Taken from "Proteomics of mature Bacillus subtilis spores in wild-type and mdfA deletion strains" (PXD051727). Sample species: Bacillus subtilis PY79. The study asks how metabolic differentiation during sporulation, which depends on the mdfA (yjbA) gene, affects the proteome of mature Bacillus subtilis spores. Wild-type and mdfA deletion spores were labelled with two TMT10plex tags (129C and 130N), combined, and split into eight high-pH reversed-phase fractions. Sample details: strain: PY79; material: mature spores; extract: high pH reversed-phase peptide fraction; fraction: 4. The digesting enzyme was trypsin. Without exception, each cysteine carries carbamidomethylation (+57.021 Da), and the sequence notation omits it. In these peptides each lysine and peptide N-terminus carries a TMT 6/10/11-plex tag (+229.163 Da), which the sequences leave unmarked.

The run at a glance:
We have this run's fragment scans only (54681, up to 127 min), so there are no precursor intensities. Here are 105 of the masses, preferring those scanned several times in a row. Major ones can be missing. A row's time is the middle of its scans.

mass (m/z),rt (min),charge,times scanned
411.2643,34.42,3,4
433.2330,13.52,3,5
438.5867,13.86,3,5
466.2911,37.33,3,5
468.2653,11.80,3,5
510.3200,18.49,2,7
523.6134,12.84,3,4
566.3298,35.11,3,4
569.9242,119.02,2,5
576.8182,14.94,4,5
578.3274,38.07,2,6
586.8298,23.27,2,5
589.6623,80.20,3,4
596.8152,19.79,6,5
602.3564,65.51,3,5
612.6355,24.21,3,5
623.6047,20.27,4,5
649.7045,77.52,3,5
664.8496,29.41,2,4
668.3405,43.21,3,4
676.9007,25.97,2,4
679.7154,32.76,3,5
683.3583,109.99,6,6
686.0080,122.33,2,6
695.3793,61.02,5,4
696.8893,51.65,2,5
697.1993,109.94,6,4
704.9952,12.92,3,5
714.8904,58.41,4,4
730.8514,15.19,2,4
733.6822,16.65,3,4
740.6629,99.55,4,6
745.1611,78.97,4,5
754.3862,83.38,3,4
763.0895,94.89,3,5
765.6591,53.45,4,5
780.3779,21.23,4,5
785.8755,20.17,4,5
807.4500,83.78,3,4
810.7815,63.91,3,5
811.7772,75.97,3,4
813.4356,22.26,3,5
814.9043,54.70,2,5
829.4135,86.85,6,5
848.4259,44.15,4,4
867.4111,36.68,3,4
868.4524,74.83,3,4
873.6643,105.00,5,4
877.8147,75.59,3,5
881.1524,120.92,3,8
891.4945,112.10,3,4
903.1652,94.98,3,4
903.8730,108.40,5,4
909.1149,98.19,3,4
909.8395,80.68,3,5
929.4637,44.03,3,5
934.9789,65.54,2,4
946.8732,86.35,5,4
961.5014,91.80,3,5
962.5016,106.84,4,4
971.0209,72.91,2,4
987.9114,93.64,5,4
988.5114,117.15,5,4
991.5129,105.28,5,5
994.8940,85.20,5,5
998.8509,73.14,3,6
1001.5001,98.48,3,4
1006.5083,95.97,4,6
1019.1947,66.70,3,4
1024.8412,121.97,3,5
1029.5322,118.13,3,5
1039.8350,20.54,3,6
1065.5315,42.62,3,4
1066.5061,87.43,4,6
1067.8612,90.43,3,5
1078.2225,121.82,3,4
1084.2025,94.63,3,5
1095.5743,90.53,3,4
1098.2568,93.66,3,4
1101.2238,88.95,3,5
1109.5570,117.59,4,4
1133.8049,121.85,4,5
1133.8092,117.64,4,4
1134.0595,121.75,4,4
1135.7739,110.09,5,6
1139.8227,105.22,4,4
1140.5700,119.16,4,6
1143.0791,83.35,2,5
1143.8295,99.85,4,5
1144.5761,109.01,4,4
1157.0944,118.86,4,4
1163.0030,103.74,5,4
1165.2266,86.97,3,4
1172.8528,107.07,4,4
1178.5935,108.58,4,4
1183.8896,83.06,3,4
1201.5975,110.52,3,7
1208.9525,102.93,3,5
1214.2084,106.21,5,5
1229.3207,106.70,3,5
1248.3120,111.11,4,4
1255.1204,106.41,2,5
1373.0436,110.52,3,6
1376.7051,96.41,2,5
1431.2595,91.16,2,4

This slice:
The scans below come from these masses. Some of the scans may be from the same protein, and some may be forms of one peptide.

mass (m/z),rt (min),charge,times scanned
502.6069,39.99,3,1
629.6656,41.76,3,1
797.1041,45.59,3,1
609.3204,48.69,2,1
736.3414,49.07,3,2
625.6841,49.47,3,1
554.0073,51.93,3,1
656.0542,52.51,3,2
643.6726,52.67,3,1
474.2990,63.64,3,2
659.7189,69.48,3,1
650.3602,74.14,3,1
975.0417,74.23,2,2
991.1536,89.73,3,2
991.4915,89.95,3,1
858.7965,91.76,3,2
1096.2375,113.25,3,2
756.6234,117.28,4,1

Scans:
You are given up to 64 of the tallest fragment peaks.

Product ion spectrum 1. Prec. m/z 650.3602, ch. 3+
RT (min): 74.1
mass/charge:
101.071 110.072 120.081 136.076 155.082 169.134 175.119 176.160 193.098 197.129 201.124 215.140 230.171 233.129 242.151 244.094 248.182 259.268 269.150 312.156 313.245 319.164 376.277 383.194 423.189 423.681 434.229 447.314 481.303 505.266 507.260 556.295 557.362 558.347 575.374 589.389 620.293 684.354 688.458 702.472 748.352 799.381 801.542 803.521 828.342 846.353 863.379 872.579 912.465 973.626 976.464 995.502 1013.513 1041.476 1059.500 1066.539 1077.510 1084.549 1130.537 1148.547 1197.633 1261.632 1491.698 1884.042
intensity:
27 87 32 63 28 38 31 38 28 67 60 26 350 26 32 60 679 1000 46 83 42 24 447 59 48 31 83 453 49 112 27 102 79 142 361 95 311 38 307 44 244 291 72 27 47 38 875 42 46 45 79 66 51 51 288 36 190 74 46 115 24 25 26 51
Best candidate: GM(ox)ADQDITAILQAK
Certainty: fairly confident
Source protein: Trehalose-6-phosphate hydrolase (treA, P39795)
Assignments:
mz,ion
863.379,b6
447.314,y2
376.277,y1
575.374,y3
230.171,whole tag
620.293,b4
688.458,y4
799.381,b6-64
1059.500,b8-18
748.352,b5
1077.510,b8
558.347,y3-17
1148.547,b9
505.266,b3
556.295,b4-64
434.229,b2
976.464,b7
557.362,y3-18
1084.549,b9-64
801.542,y5
197.129,int. IT-18
244.094,int. DQ
1013.513,b8-64
1130.537,b9-18
912.465,b7-64
973.626,y7
872.579,y6
846.353,b6-17
684.354,b5-64
242.151,int. LQ
101.071,immonium Q
215.140,int. IT
1261.632,b10
1197.633,b10-64

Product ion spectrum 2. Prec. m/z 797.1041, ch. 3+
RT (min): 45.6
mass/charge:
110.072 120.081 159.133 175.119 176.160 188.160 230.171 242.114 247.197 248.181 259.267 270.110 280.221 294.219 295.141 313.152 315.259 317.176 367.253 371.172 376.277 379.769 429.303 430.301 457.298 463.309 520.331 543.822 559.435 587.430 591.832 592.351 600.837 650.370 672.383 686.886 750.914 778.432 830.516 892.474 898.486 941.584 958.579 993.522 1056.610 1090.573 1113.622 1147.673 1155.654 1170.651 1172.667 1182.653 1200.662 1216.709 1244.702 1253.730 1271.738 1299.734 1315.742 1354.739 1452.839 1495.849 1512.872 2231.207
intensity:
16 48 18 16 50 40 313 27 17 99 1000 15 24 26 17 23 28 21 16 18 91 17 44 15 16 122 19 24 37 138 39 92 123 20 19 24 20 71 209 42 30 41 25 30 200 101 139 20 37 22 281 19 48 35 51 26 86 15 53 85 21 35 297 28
Best candidate: KPQEN(deam)GSVPTNWESK
Certainty: confident
Source protein: Trehalose-6-phosphate hydrolase (treA, P39795)
Assignments:
mz,ion
230.171,whole tag
1172.667,a7
1056.610,b5
587.430,b1
600.837,b7^2
463.309,y2
1090.573,y7
592.351,y3
376.277,y1
1271.738,a8
778.432,y4
1200.662,b7
892.474,y5
941.584,b4
591.832,b7-18^2
559.435,a1
993.522,y6
294.219,b1^2
313.152,int. PTN
650.370,b8^2
1182.653,b7-18
295.141,int. PTN-18
1299.734,b8

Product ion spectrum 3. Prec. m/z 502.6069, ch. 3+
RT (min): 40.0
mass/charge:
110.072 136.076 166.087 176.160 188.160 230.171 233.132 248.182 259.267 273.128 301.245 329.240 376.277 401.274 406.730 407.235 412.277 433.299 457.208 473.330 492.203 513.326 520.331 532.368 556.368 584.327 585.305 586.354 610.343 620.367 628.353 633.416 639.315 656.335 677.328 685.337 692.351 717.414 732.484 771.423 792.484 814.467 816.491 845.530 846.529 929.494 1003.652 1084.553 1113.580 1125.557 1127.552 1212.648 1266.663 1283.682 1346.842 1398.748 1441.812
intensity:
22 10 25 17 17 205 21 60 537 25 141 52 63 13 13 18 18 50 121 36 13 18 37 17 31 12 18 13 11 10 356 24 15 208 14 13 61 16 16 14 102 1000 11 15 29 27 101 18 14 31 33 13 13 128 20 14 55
Best candidate: no reliable match

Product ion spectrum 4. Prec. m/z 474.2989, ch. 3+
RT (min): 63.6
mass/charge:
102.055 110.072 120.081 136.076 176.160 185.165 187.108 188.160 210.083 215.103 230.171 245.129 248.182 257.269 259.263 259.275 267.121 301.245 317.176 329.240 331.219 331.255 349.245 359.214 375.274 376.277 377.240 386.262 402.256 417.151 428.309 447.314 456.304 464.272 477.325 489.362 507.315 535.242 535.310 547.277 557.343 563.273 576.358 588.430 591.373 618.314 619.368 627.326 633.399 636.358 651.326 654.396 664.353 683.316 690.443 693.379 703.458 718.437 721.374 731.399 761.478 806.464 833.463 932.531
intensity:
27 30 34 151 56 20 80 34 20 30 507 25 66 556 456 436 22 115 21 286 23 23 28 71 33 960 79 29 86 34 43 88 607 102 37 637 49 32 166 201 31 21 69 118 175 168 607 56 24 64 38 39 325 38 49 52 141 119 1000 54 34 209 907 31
Best candidate: FIDLDVIK
Certainty: confident
Source protein: Pentapeptide containing protein (Bsb_23, B7U5A0)
Assignments:
mz,ion
376.277,y1
833.463,b5
489.362,y2
230.171,whole tag
703.458,y4
718.437,b4
588.430,y3
377.240,b1
690.443,a4
120.081,immonium F
932.531,b6
349.245,a1

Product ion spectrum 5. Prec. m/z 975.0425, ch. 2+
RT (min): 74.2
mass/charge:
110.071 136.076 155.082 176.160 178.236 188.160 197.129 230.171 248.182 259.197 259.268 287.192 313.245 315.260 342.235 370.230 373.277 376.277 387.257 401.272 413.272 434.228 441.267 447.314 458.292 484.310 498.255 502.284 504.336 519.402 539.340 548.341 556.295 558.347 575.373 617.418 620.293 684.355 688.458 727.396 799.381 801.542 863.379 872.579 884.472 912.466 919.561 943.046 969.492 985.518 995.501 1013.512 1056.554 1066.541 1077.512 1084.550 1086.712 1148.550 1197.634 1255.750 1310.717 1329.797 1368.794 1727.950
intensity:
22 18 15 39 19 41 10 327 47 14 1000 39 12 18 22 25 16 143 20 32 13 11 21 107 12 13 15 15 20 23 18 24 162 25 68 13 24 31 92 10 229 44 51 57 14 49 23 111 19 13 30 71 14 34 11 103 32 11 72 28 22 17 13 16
Same neutral mass as scan 1, in a different charge state and at about the same time. Recurring here: that scan's b8, b9, y1, y2, y3, y4, y5 and y6.
Best candidate: GM(ox)ADQDITAILQAK
Certainty: confident
Source protein: Trehalose-6-phosphate hydrolase (treA, P39795)
Assignments:
mz,ion
230.171,whole tag
799.381,b6-64
556.295,b4-64
376.277,y1
943.046,precursor-64^2
447.314,y2
1084.550,b9-64
688.458,y4
1197.634,b10-64
1013.512,b8-64
575.373,y3
872.579,y6
863.379,b6
912.466,b7-64
801.542,y5
287.192,b1
1086.712,y8
684.355,b5-64
558.347,y3-17
370.230,b2-64
620.293,b4
1310.717,b11-64
441.267,b3-64
1329.797,y10
259.197,a1
1077.512,b8
1148.550,b9
434.228,b2

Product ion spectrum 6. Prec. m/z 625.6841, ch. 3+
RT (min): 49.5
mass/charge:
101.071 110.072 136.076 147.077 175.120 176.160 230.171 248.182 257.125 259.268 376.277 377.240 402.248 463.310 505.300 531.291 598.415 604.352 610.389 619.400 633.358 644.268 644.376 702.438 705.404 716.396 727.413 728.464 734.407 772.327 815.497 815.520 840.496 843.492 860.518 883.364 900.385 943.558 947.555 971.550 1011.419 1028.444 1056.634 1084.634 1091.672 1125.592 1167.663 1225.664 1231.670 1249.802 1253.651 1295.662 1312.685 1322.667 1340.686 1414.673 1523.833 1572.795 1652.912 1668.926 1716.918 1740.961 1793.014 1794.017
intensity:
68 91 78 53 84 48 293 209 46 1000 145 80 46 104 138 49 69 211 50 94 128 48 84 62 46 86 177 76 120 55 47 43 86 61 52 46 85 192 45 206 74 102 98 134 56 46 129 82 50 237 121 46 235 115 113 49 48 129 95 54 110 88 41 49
Best candidate: RLQESQLM(ox)LENLR
Certainty: fairly confident
Source protein: Alpha-galactosidase (melA, O34645)
Assignments:
mz,ion
230.171,whole tag
1312.685,y11-64
604.352,precursor-64^3
971.550,b6
943.558,a6
727.413,y6-64
1084.634,b7
1056.634,a7
840.496,y7-64
644.376,y5
175.120,y1
101.071,immonium Q
843.492,b5
610.389,b3-17
1231.670,b8
531.291,y4
815.497,a5
402.248,y3

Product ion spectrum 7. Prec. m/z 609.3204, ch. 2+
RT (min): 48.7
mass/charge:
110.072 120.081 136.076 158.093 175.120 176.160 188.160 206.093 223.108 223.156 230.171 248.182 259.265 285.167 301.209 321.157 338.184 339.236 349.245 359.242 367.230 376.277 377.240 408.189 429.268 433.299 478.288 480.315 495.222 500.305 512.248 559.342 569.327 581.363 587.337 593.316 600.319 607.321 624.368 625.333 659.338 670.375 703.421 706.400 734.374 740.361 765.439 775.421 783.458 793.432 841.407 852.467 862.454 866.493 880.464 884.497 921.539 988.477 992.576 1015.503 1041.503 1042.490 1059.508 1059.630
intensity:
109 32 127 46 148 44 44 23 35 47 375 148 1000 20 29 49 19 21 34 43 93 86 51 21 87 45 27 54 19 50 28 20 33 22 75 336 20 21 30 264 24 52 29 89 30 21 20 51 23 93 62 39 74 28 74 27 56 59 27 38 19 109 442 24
Best candidate: FTDISSYR
Certainty: confident
Source protein: Trehalose-6-phosphate hydrolase (treA, P39795)
Assignments:
mz,ion
230.171,whole tag
593.316,b3
625.333,y5
175.120,y1
136.076,immonium Y
793.432,b5
706.400,b4
862.454,b6-18
880.464,b6
841.407,y7
775.421,b5-18
377.240,b1
321.157,y2-17
158.093,y1-17
852.467,a6
349.245,a1
120.081,immonium F
512.248,y4
478.288,b2
607.321,y5-18
740.361,y6
408.189,y3-17
765.439,a5
600.319,precursor-18^2
338.184,y2
495.222,y4-17

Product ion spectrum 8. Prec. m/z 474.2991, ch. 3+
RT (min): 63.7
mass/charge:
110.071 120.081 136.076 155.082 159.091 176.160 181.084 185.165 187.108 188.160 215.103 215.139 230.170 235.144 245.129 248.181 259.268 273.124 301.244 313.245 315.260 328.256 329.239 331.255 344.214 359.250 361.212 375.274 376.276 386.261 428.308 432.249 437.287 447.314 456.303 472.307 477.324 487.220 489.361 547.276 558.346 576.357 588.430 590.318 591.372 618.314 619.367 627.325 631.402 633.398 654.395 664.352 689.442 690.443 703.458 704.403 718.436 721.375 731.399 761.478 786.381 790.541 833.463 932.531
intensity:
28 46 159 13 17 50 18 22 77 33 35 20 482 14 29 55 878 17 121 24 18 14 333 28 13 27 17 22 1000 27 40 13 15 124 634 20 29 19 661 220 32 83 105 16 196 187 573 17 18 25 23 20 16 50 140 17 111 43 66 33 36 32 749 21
Same precursor as scan 4 and at about the same time. The peaks in common include that scan's b4, b5, b6, y1, y2, y3 and y4.
Best candidate: FIDLDVIK
Certainty: fairly confident
Source protein: Pentapeptide containing protein (Bsb_23, B7U5A0)
Assignments:
mz,ion
376.276,y1
833.463,b5
489.361,y2
230.170,whole tag
703.458,y4
718.436,b4
588.430,y3
690.443,a4
120.081,immonium F
359.250,y1-17
932.531,b6

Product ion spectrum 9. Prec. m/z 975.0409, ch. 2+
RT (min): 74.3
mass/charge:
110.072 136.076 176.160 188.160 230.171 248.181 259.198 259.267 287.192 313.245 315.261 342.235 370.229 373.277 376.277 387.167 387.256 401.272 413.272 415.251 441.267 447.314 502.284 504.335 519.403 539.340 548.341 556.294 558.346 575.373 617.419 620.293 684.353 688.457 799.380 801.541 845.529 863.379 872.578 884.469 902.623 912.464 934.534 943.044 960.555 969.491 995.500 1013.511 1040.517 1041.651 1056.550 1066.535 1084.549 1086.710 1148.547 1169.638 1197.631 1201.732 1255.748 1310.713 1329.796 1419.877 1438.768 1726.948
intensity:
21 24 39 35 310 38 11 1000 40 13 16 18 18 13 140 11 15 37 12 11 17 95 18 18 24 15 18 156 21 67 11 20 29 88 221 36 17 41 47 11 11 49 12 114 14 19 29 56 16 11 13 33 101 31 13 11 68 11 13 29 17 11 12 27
The same precursor as scan 5 and at about the same time. Shared peaks include that scan's y1, y2, y3, y4, y5, y6, y8 and y10.
Best candidate: GM(ox)ADQDITAILQAK
Certainty: confident
Source protein: Trehalose-6-phosphate hydrolase (treA, P39795)
Assignments:
mz,ion
230.171,whole tag
799.380,b6-64
556.294,b4-64
376.277,y1
943.044,precursor-64^2
1084.549,b9-64
447.314,y2
688.457,y4
1197.631,b10-64
575.373,y3
1013.511,b8-64
912.464,b7-64
872.578,y6
863.379,b6
287.192,b1
801.541,y5
1086.710,y8
1310.713,b11-64
684.353,b5-64
558.346,y3-17
620.293,b4
370.229,b2-64
441.267,b3-64
1329.796,y10
1148.547,b9
1438.768,b12-64
259.198,a1
1201.732,y9

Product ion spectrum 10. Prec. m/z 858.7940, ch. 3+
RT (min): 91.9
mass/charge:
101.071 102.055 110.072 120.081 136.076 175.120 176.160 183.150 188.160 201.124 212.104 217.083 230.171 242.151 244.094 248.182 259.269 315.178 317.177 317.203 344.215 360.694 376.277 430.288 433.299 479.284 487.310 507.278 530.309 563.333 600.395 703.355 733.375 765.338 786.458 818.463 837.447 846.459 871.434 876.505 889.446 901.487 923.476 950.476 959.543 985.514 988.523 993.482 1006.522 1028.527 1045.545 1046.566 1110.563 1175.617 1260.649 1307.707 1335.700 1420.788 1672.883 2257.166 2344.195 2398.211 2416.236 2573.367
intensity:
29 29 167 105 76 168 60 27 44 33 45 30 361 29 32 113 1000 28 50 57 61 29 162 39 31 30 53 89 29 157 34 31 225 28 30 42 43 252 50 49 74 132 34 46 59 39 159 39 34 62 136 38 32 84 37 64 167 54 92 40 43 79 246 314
Best candidate: NYPELISELQIPLDEYPRR
Certainty: confident
Source protein: Alpha-galactosidase (melA, O34645)
Assignments:
mz,ion
230.171,whole tag
846.459,b5
733.375,b4
175.120,y1
1045.545,y8
507.278,b2
1175.617,b8
136.076,immonium Y
1028.527,y8-17
344.215,b1
959.543,b6
818.463,a5
1046.566,b7
703.355,y5-17
479.284,a2
102.055,immonium E
101.071,immonium Q
360.694,y5^2

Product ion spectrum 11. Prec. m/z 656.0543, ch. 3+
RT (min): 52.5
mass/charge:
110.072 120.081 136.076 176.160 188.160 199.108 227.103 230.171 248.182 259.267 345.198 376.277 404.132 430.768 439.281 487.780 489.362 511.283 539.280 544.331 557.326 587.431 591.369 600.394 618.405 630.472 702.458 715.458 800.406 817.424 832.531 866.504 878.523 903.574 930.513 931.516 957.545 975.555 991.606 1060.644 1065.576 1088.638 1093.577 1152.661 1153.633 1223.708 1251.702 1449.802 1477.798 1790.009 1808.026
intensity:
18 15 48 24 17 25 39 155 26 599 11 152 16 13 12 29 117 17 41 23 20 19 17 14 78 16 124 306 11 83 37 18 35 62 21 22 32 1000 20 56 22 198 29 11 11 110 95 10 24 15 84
Best candidate: KDGTDLYPEIK
Certainty: confident
Source protein: Alpha-galactosidase (melA, O34645)
Assignments:
mz,ion
975.555,b5
715.458,y4
1088.638,b6
230.171,whole tag
376.277,y1
702.458,b2
489.362,y2
1223.708,a7
1251.702,b7
618.405,y3
1060.644,a6
136.076,immonium Y
227.103,int. PE
878.523,y5
957.545,b5-18
199.108,int. PE-28
1477.798,b9
991.606,y6
587.431,b1
600.394,y3-18
430.768,b4^2
1449.802,a9

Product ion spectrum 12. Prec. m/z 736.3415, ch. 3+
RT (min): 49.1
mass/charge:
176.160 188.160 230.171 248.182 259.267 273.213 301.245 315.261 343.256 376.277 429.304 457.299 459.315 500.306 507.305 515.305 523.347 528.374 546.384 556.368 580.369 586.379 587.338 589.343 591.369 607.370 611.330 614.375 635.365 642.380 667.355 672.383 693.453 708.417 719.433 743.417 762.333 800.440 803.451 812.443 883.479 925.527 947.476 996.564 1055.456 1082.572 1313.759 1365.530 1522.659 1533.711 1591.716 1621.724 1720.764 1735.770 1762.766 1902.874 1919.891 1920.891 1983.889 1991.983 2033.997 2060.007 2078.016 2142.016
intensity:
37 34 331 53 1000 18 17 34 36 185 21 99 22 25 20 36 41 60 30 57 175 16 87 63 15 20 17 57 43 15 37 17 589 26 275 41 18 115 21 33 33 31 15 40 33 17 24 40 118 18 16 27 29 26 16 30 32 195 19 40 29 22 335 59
Best candidate: not identified

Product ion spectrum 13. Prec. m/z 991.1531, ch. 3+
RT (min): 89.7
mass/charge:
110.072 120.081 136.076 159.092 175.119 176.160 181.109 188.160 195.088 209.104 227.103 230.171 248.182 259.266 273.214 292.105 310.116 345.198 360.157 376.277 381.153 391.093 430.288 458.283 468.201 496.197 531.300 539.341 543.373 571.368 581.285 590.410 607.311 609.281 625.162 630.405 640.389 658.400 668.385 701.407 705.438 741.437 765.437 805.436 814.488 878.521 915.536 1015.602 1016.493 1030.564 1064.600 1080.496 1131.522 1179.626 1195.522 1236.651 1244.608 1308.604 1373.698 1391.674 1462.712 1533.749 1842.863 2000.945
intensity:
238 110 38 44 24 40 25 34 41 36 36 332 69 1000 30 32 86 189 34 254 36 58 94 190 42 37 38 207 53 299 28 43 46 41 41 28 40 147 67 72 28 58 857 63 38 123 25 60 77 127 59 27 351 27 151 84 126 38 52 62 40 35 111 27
Best candidate: DIISM(ox)CDDLFAAHGDWLPEYK with an M+1 precursor
Certainty: confident
Source protein: Alpha-galactosidase (melA, O34645)
Assignments:
mz,ion
765.437,y4
1131.522,b8-64
230.171,whole tag
571.368,b3
376.277,y1
110.072,immonium H
539.341,y2
458.283,b2
345.198,b1
1195.522,b8
658.400,b4
1244.608,b9-64
878.521,y5
1842.863,b15-64
120.081,immonium F
430.288,a2
310.116,int. HGD
1236.651,y8
1016.493,b7-64
668.385,y3
805.436,b5
1391.674,b10-64
1064.600,y6
391.093,int. CDD
741.437,b5-64
543.373,a3
1373.698,y9
159.092,immonium W
195.088,int. HG
640.389,b4-18
1462.712,b11-64
1308.604,b9
136.076,immonium Y
496.197,int. HGDW
227.103,int. PE
381.153,int. AHGD
209.104,int. AH
1533.749,b12-64
630.405,a4
1080.496,b7
1179.626,y7
181.109,int. AH-28

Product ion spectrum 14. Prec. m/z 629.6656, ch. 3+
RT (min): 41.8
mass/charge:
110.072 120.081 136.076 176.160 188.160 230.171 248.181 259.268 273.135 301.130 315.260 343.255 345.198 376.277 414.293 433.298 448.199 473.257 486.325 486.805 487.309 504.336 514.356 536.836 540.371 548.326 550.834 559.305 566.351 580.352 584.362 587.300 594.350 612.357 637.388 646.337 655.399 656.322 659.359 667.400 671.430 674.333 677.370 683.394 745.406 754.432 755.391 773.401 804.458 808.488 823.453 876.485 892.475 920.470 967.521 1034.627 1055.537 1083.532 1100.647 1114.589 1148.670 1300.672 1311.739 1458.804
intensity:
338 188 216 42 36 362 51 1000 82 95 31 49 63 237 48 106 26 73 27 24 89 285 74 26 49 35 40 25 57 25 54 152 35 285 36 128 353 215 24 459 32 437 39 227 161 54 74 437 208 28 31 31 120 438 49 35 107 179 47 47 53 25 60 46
Best candidate: DQNSVFYHYQK
Certainty: confident
Source protein: Trehalose-6-phosphate hydrolase (treA, P39795)
Assignments:
mz,ion
667.400,y3
920.470,b6
773.401,b5
674.333,b4
230.171,whole tag
110.072,immonium H
504.336,y2
376.277,y1
136.076,immonium Y
656.322,b4-18
804.458,y4
120.081,immonium F
1083.532,b7
745.406,a5
587.300,b3
646.337,a4
892.475,a6
1055.537,a7
301.130,int. YH
487.309,y2-17
273.135,int. YH-28
755.391,b5-18
473.257,b2
345.198,b1
967.521,y5
1114.589,y6
486.325,y2-18
448.199,int. FYH
559.305,a3

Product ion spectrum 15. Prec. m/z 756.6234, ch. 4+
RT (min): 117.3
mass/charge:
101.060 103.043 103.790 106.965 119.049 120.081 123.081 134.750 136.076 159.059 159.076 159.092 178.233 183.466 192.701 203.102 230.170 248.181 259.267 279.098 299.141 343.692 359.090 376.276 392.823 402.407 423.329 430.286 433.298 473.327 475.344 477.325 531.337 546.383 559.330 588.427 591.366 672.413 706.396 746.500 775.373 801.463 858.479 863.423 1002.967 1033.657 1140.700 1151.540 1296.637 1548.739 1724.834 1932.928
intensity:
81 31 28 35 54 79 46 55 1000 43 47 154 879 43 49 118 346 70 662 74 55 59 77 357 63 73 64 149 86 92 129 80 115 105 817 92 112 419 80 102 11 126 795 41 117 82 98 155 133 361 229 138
Best candidate: no confident match

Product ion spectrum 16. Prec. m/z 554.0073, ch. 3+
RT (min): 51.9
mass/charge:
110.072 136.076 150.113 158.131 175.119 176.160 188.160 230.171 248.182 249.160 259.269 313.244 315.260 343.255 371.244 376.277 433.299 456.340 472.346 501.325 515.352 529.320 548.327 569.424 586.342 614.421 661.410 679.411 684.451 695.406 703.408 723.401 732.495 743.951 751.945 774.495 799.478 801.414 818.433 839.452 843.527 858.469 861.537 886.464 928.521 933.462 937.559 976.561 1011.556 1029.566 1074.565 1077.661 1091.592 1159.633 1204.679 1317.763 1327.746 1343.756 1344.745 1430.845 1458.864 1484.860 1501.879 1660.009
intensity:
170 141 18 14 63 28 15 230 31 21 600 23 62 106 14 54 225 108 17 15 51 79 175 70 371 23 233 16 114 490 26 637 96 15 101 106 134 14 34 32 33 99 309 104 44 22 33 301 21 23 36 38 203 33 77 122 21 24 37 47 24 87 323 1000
Best candidate: not identified

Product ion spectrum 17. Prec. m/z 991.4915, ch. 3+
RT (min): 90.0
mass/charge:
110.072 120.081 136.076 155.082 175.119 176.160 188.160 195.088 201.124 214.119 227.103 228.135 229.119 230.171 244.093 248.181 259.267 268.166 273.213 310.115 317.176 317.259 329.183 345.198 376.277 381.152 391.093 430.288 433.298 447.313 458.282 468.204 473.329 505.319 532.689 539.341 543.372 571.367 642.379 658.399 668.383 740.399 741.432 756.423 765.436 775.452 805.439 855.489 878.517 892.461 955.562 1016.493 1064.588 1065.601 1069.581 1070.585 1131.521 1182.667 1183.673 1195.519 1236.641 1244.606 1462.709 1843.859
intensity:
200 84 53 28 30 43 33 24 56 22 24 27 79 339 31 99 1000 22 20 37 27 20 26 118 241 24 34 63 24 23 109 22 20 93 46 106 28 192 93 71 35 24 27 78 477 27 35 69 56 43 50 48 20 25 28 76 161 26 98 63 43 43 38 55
Best candidate: DIISM(ox)CDDLFAAHGDWLPEYK with an M+2 precursor
Certainty: confident
Source protein: Alpha-galactosidase (melA, O34645)
Assignments:
mz,ion
765.436,y4
230.171,whole tag
376.277,y1
110.072,immonium H
571.367,b3
1131.521,b8-64
345.198,b1
458.282,b2
539.341,y2
120.081,immonium F
658.399,b4
430.288,a2
1195.519,b8
878.517,y5
136.076,immonium Y
1016.493,b7-64
1244.606,b9-64
1236.641,y8
1462.709,b11-64
310.115,int. HGD
805.439,b5
668.383,y3
391.093,int. CDD
543.372,a3
741.432,b5-64
381.152,int. AHGD

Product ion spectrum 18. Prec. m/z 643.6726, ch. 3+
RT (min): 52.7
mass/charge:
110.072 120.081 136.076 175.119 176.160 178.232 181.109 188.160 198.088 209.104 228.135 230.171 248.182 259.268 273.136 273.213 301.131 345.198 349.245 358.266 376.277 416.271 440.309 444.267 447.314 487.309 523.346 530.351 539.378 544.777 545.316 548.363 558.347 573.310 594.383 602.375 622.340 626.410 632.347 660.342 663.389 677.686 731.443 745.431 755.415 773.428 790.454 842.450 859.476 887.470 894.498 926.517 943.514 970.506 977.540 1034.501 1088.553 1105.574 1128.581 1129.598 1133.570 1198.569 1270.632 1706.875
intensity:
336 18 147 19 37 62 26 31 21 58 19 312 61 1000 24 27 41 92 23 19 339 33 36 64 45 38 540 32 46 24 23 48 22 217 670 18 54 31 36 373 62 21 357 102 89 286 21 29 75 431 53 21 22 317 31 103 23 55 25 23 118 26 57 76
Best candidate: DVESLNM(ox)YHAFK with an M+1 precursor
Certainty: confident
Source protein: Trehalose-6-phosphate hydrolase (treA, P39795)
Assignments:
mz,ion
594.383,y3
523.346,y2
887.470,b6
660.342,b4
731.443,y4
376.277,y1
110.072,immonium H
970.506,b7-64
230.171,whole tag
773.428,b5
573.310,b3
136.076,immonium Y
1133.570,b8-64
1034.501,b7
745.431,a5
345.198,b1
755.415,b5-18
859.476,a6
444.267,b2
209.104,int. HA
1270.632,b9-64
894.498,y5
301.131,int. YH
632.347,a4
416.271,a2
977.540,y6-64
181.109,int. HA-28
273.136,int. YH-28
545.316,a3
358.266,y1-18
228.135,int. LN
120.081,immonium F

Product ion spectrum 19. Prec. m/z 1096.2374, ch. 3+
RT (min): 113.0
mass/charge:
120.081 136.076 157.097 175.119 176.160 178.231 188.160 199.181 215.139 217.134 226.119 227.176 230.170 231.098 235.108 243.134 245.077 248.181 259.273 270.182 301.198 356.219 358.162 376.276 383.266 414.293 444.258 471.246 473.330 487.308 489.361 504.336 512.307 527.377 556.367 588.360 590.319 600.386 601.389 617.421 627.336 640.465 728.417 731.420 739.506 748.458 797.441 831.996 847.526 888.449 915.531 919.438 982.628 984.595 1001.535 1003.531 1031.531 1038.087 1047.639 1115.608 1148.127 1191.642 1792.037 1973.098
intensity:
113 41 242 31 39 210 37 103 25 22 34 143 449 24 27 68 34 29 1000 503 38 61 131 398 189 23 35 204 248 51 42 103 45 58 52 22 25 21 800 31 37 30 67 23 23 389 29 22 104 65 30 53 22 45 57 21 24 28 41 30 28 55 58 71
Best candidate: NVLGDCLLTEALN(deam)GFEFALYDIDPK
Certainty: tentative
Source protein: Alpha-galactosidase (melA, O34645), if the peptide is right
Assignments:
mz,ion
230.170,whole tag
376.276,y1
473.330,y2
120.081,immonium F
728.417,b5
888.449,b6
1001.535,b7
556.367,b3
136.076,immonium Y
588.360,y3

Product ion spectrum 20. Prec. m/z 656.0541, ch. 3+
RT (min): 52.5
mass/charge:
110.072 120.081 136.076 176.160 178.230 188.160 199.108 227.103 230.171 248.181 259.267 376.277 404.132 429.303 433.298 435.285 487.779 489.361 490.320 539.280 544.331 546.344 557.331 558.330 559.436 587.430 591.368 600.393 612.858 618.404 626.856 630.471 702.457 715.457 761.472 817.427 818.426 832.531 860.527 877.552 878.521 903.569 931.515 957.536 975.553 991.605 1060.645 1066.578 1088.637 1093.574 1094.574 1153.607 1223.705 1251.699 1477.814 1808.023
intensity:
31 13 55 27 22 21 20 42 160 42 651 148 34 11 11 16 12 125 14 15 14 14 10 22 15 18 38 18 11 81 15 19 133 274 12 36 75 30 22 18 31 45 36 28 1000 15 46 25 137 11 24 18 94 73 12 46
Same precursor as scan 11 and at about the same time. Recurring here: scan 11's b6, b7, y1, y2, y3, y4, y5 and y6.
Best candidate: KDGTDLYPEIK
Certainty: confident
Source protein: Alpha-galactosidase (melA, O34645)
Assignments:
mz,ion
975.553,b5
715.457,y4
230.171,whole tag
376.277,y1
1088.637,b6
702.457,b2
489.361,y2
1223.705,a7
618.404,y3
1251.699,b7
136.076,immonium Y
1060.645,a6
227.103,int. PE
878.521,y5
832.531,a4
957.536,b5-18
860.527,b4
199.108,int. PE-28
587.430,b1
600.393,y3-18
991.605,y6
559.436,a1

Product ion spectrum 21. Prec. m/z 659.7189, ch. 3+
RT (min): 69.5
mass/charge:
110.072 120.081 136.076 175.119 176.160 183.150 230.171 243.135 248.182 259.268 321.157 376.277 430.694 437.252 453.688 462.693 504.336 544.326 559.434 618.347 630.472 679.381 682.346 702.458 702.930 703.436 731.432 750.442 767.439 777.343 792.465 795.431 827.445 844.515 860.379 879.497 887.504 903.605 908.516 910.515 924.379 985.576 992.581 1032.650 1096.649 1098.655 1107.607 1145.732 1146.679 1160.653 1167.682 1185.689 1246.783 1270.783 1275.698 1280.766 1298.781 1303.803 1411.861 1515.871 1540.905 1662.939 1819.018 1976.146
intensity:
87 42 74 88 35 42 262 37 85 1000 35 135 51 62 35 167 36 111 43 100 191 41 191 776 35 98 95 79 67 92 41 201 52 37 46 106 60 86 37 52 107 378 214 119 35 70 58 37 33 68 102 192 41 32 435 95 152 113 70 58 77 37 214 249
Best candidate: KDPADISLLEVYR
Certainty: confident
Source protein: Putative HTH-type transcriptional regulator YwnA (ywnA, P71036)
Assignments:
mz,ion
702.458,b2
1275.698,y11
985.576,b5
230.171,whole tag
992.581,y8
1185.689,b7
1298.781,b8
879.497,y7
1167.682,b7-18
1280.766,b8-18
175.119,y1
1540.905,b10
136.076,immonium Y
1098.655,b6
1411.861,b9
437.252,y3
1107.607,y9
559.434,a1
792.465,y6
679.381,y5
243.135,int. LE
321.157,y2-17
1270.783,a8
Further peaks fit a co-eluting peptide: M(ox)FTGIIEETGTIESM(ox)KK (4+), giving y1 376.277, b4 682.346, b5 795.431, b6 908.516, y5 1096.649

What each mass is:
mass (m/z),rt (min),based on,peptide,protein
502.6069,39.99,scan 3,no label,-
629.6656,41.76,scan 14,DQNSVFYHYQK,treA
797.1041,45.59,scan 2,KPQEN(deam)GSVPTNWESK,treA
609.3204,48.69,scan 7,FTDISSYR,treA
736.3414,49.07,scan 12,no label,-
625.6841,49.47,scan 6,RLQESQLM(ox)LENLR,melA
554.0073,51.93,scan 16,no label,-
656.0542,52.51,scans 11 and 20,KDGTDLYPEIK,melA
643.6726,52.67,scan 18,DVESLNM(ox)YHAFK with an M+1 precursor,treA
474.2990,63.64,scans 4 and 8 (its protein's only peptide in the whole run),FIDLDVIK,Pentapeptide containing protein (B7U5A0) (rests on one peptide)
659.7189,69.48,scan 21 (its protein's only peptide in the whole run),KDPADISLLEVYR,ywnA (rests on one peptide)
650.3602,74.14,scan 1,GM(ox)ADQDITAILQAK,treA
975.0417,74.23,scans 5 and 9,GM(ox)ADQDITAILQAK,treA
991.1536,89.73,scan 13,DIISM(ox)CDDLFAAHGDWLPEYK with an M+1 precursor,melA
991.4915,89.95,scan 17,DIISM(ox)CDDLFAAHGDWLPEYK with an M+2 precursor,melA
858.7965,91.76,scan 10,NYPELISELQIPLDEYPRR,melA
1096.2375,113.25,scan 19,NVLGDCLLTEALN(deam)GFEFALYDIDPK (uncertain),"melA, if the peptide is right"
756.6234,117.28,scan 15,no label,-

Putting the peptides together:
- Scans 1, 2, 5, 7, 9, 14 and 18: 5 peptides of Trehalose-6-phosphate hydrolase (treA, P39795). These scans cover residues 133-147, 377-396, 399-412 and 455-465 of its 561 residues.
- Scans 6, 10, 11, 13, 17 and 20: 4 peptides of Alpha-galactosidase (melA, O34645). These scans cover residues 42-54, 208-218, 263-281 and 412-432 of its 432 residues. Scan 19 may belong here too.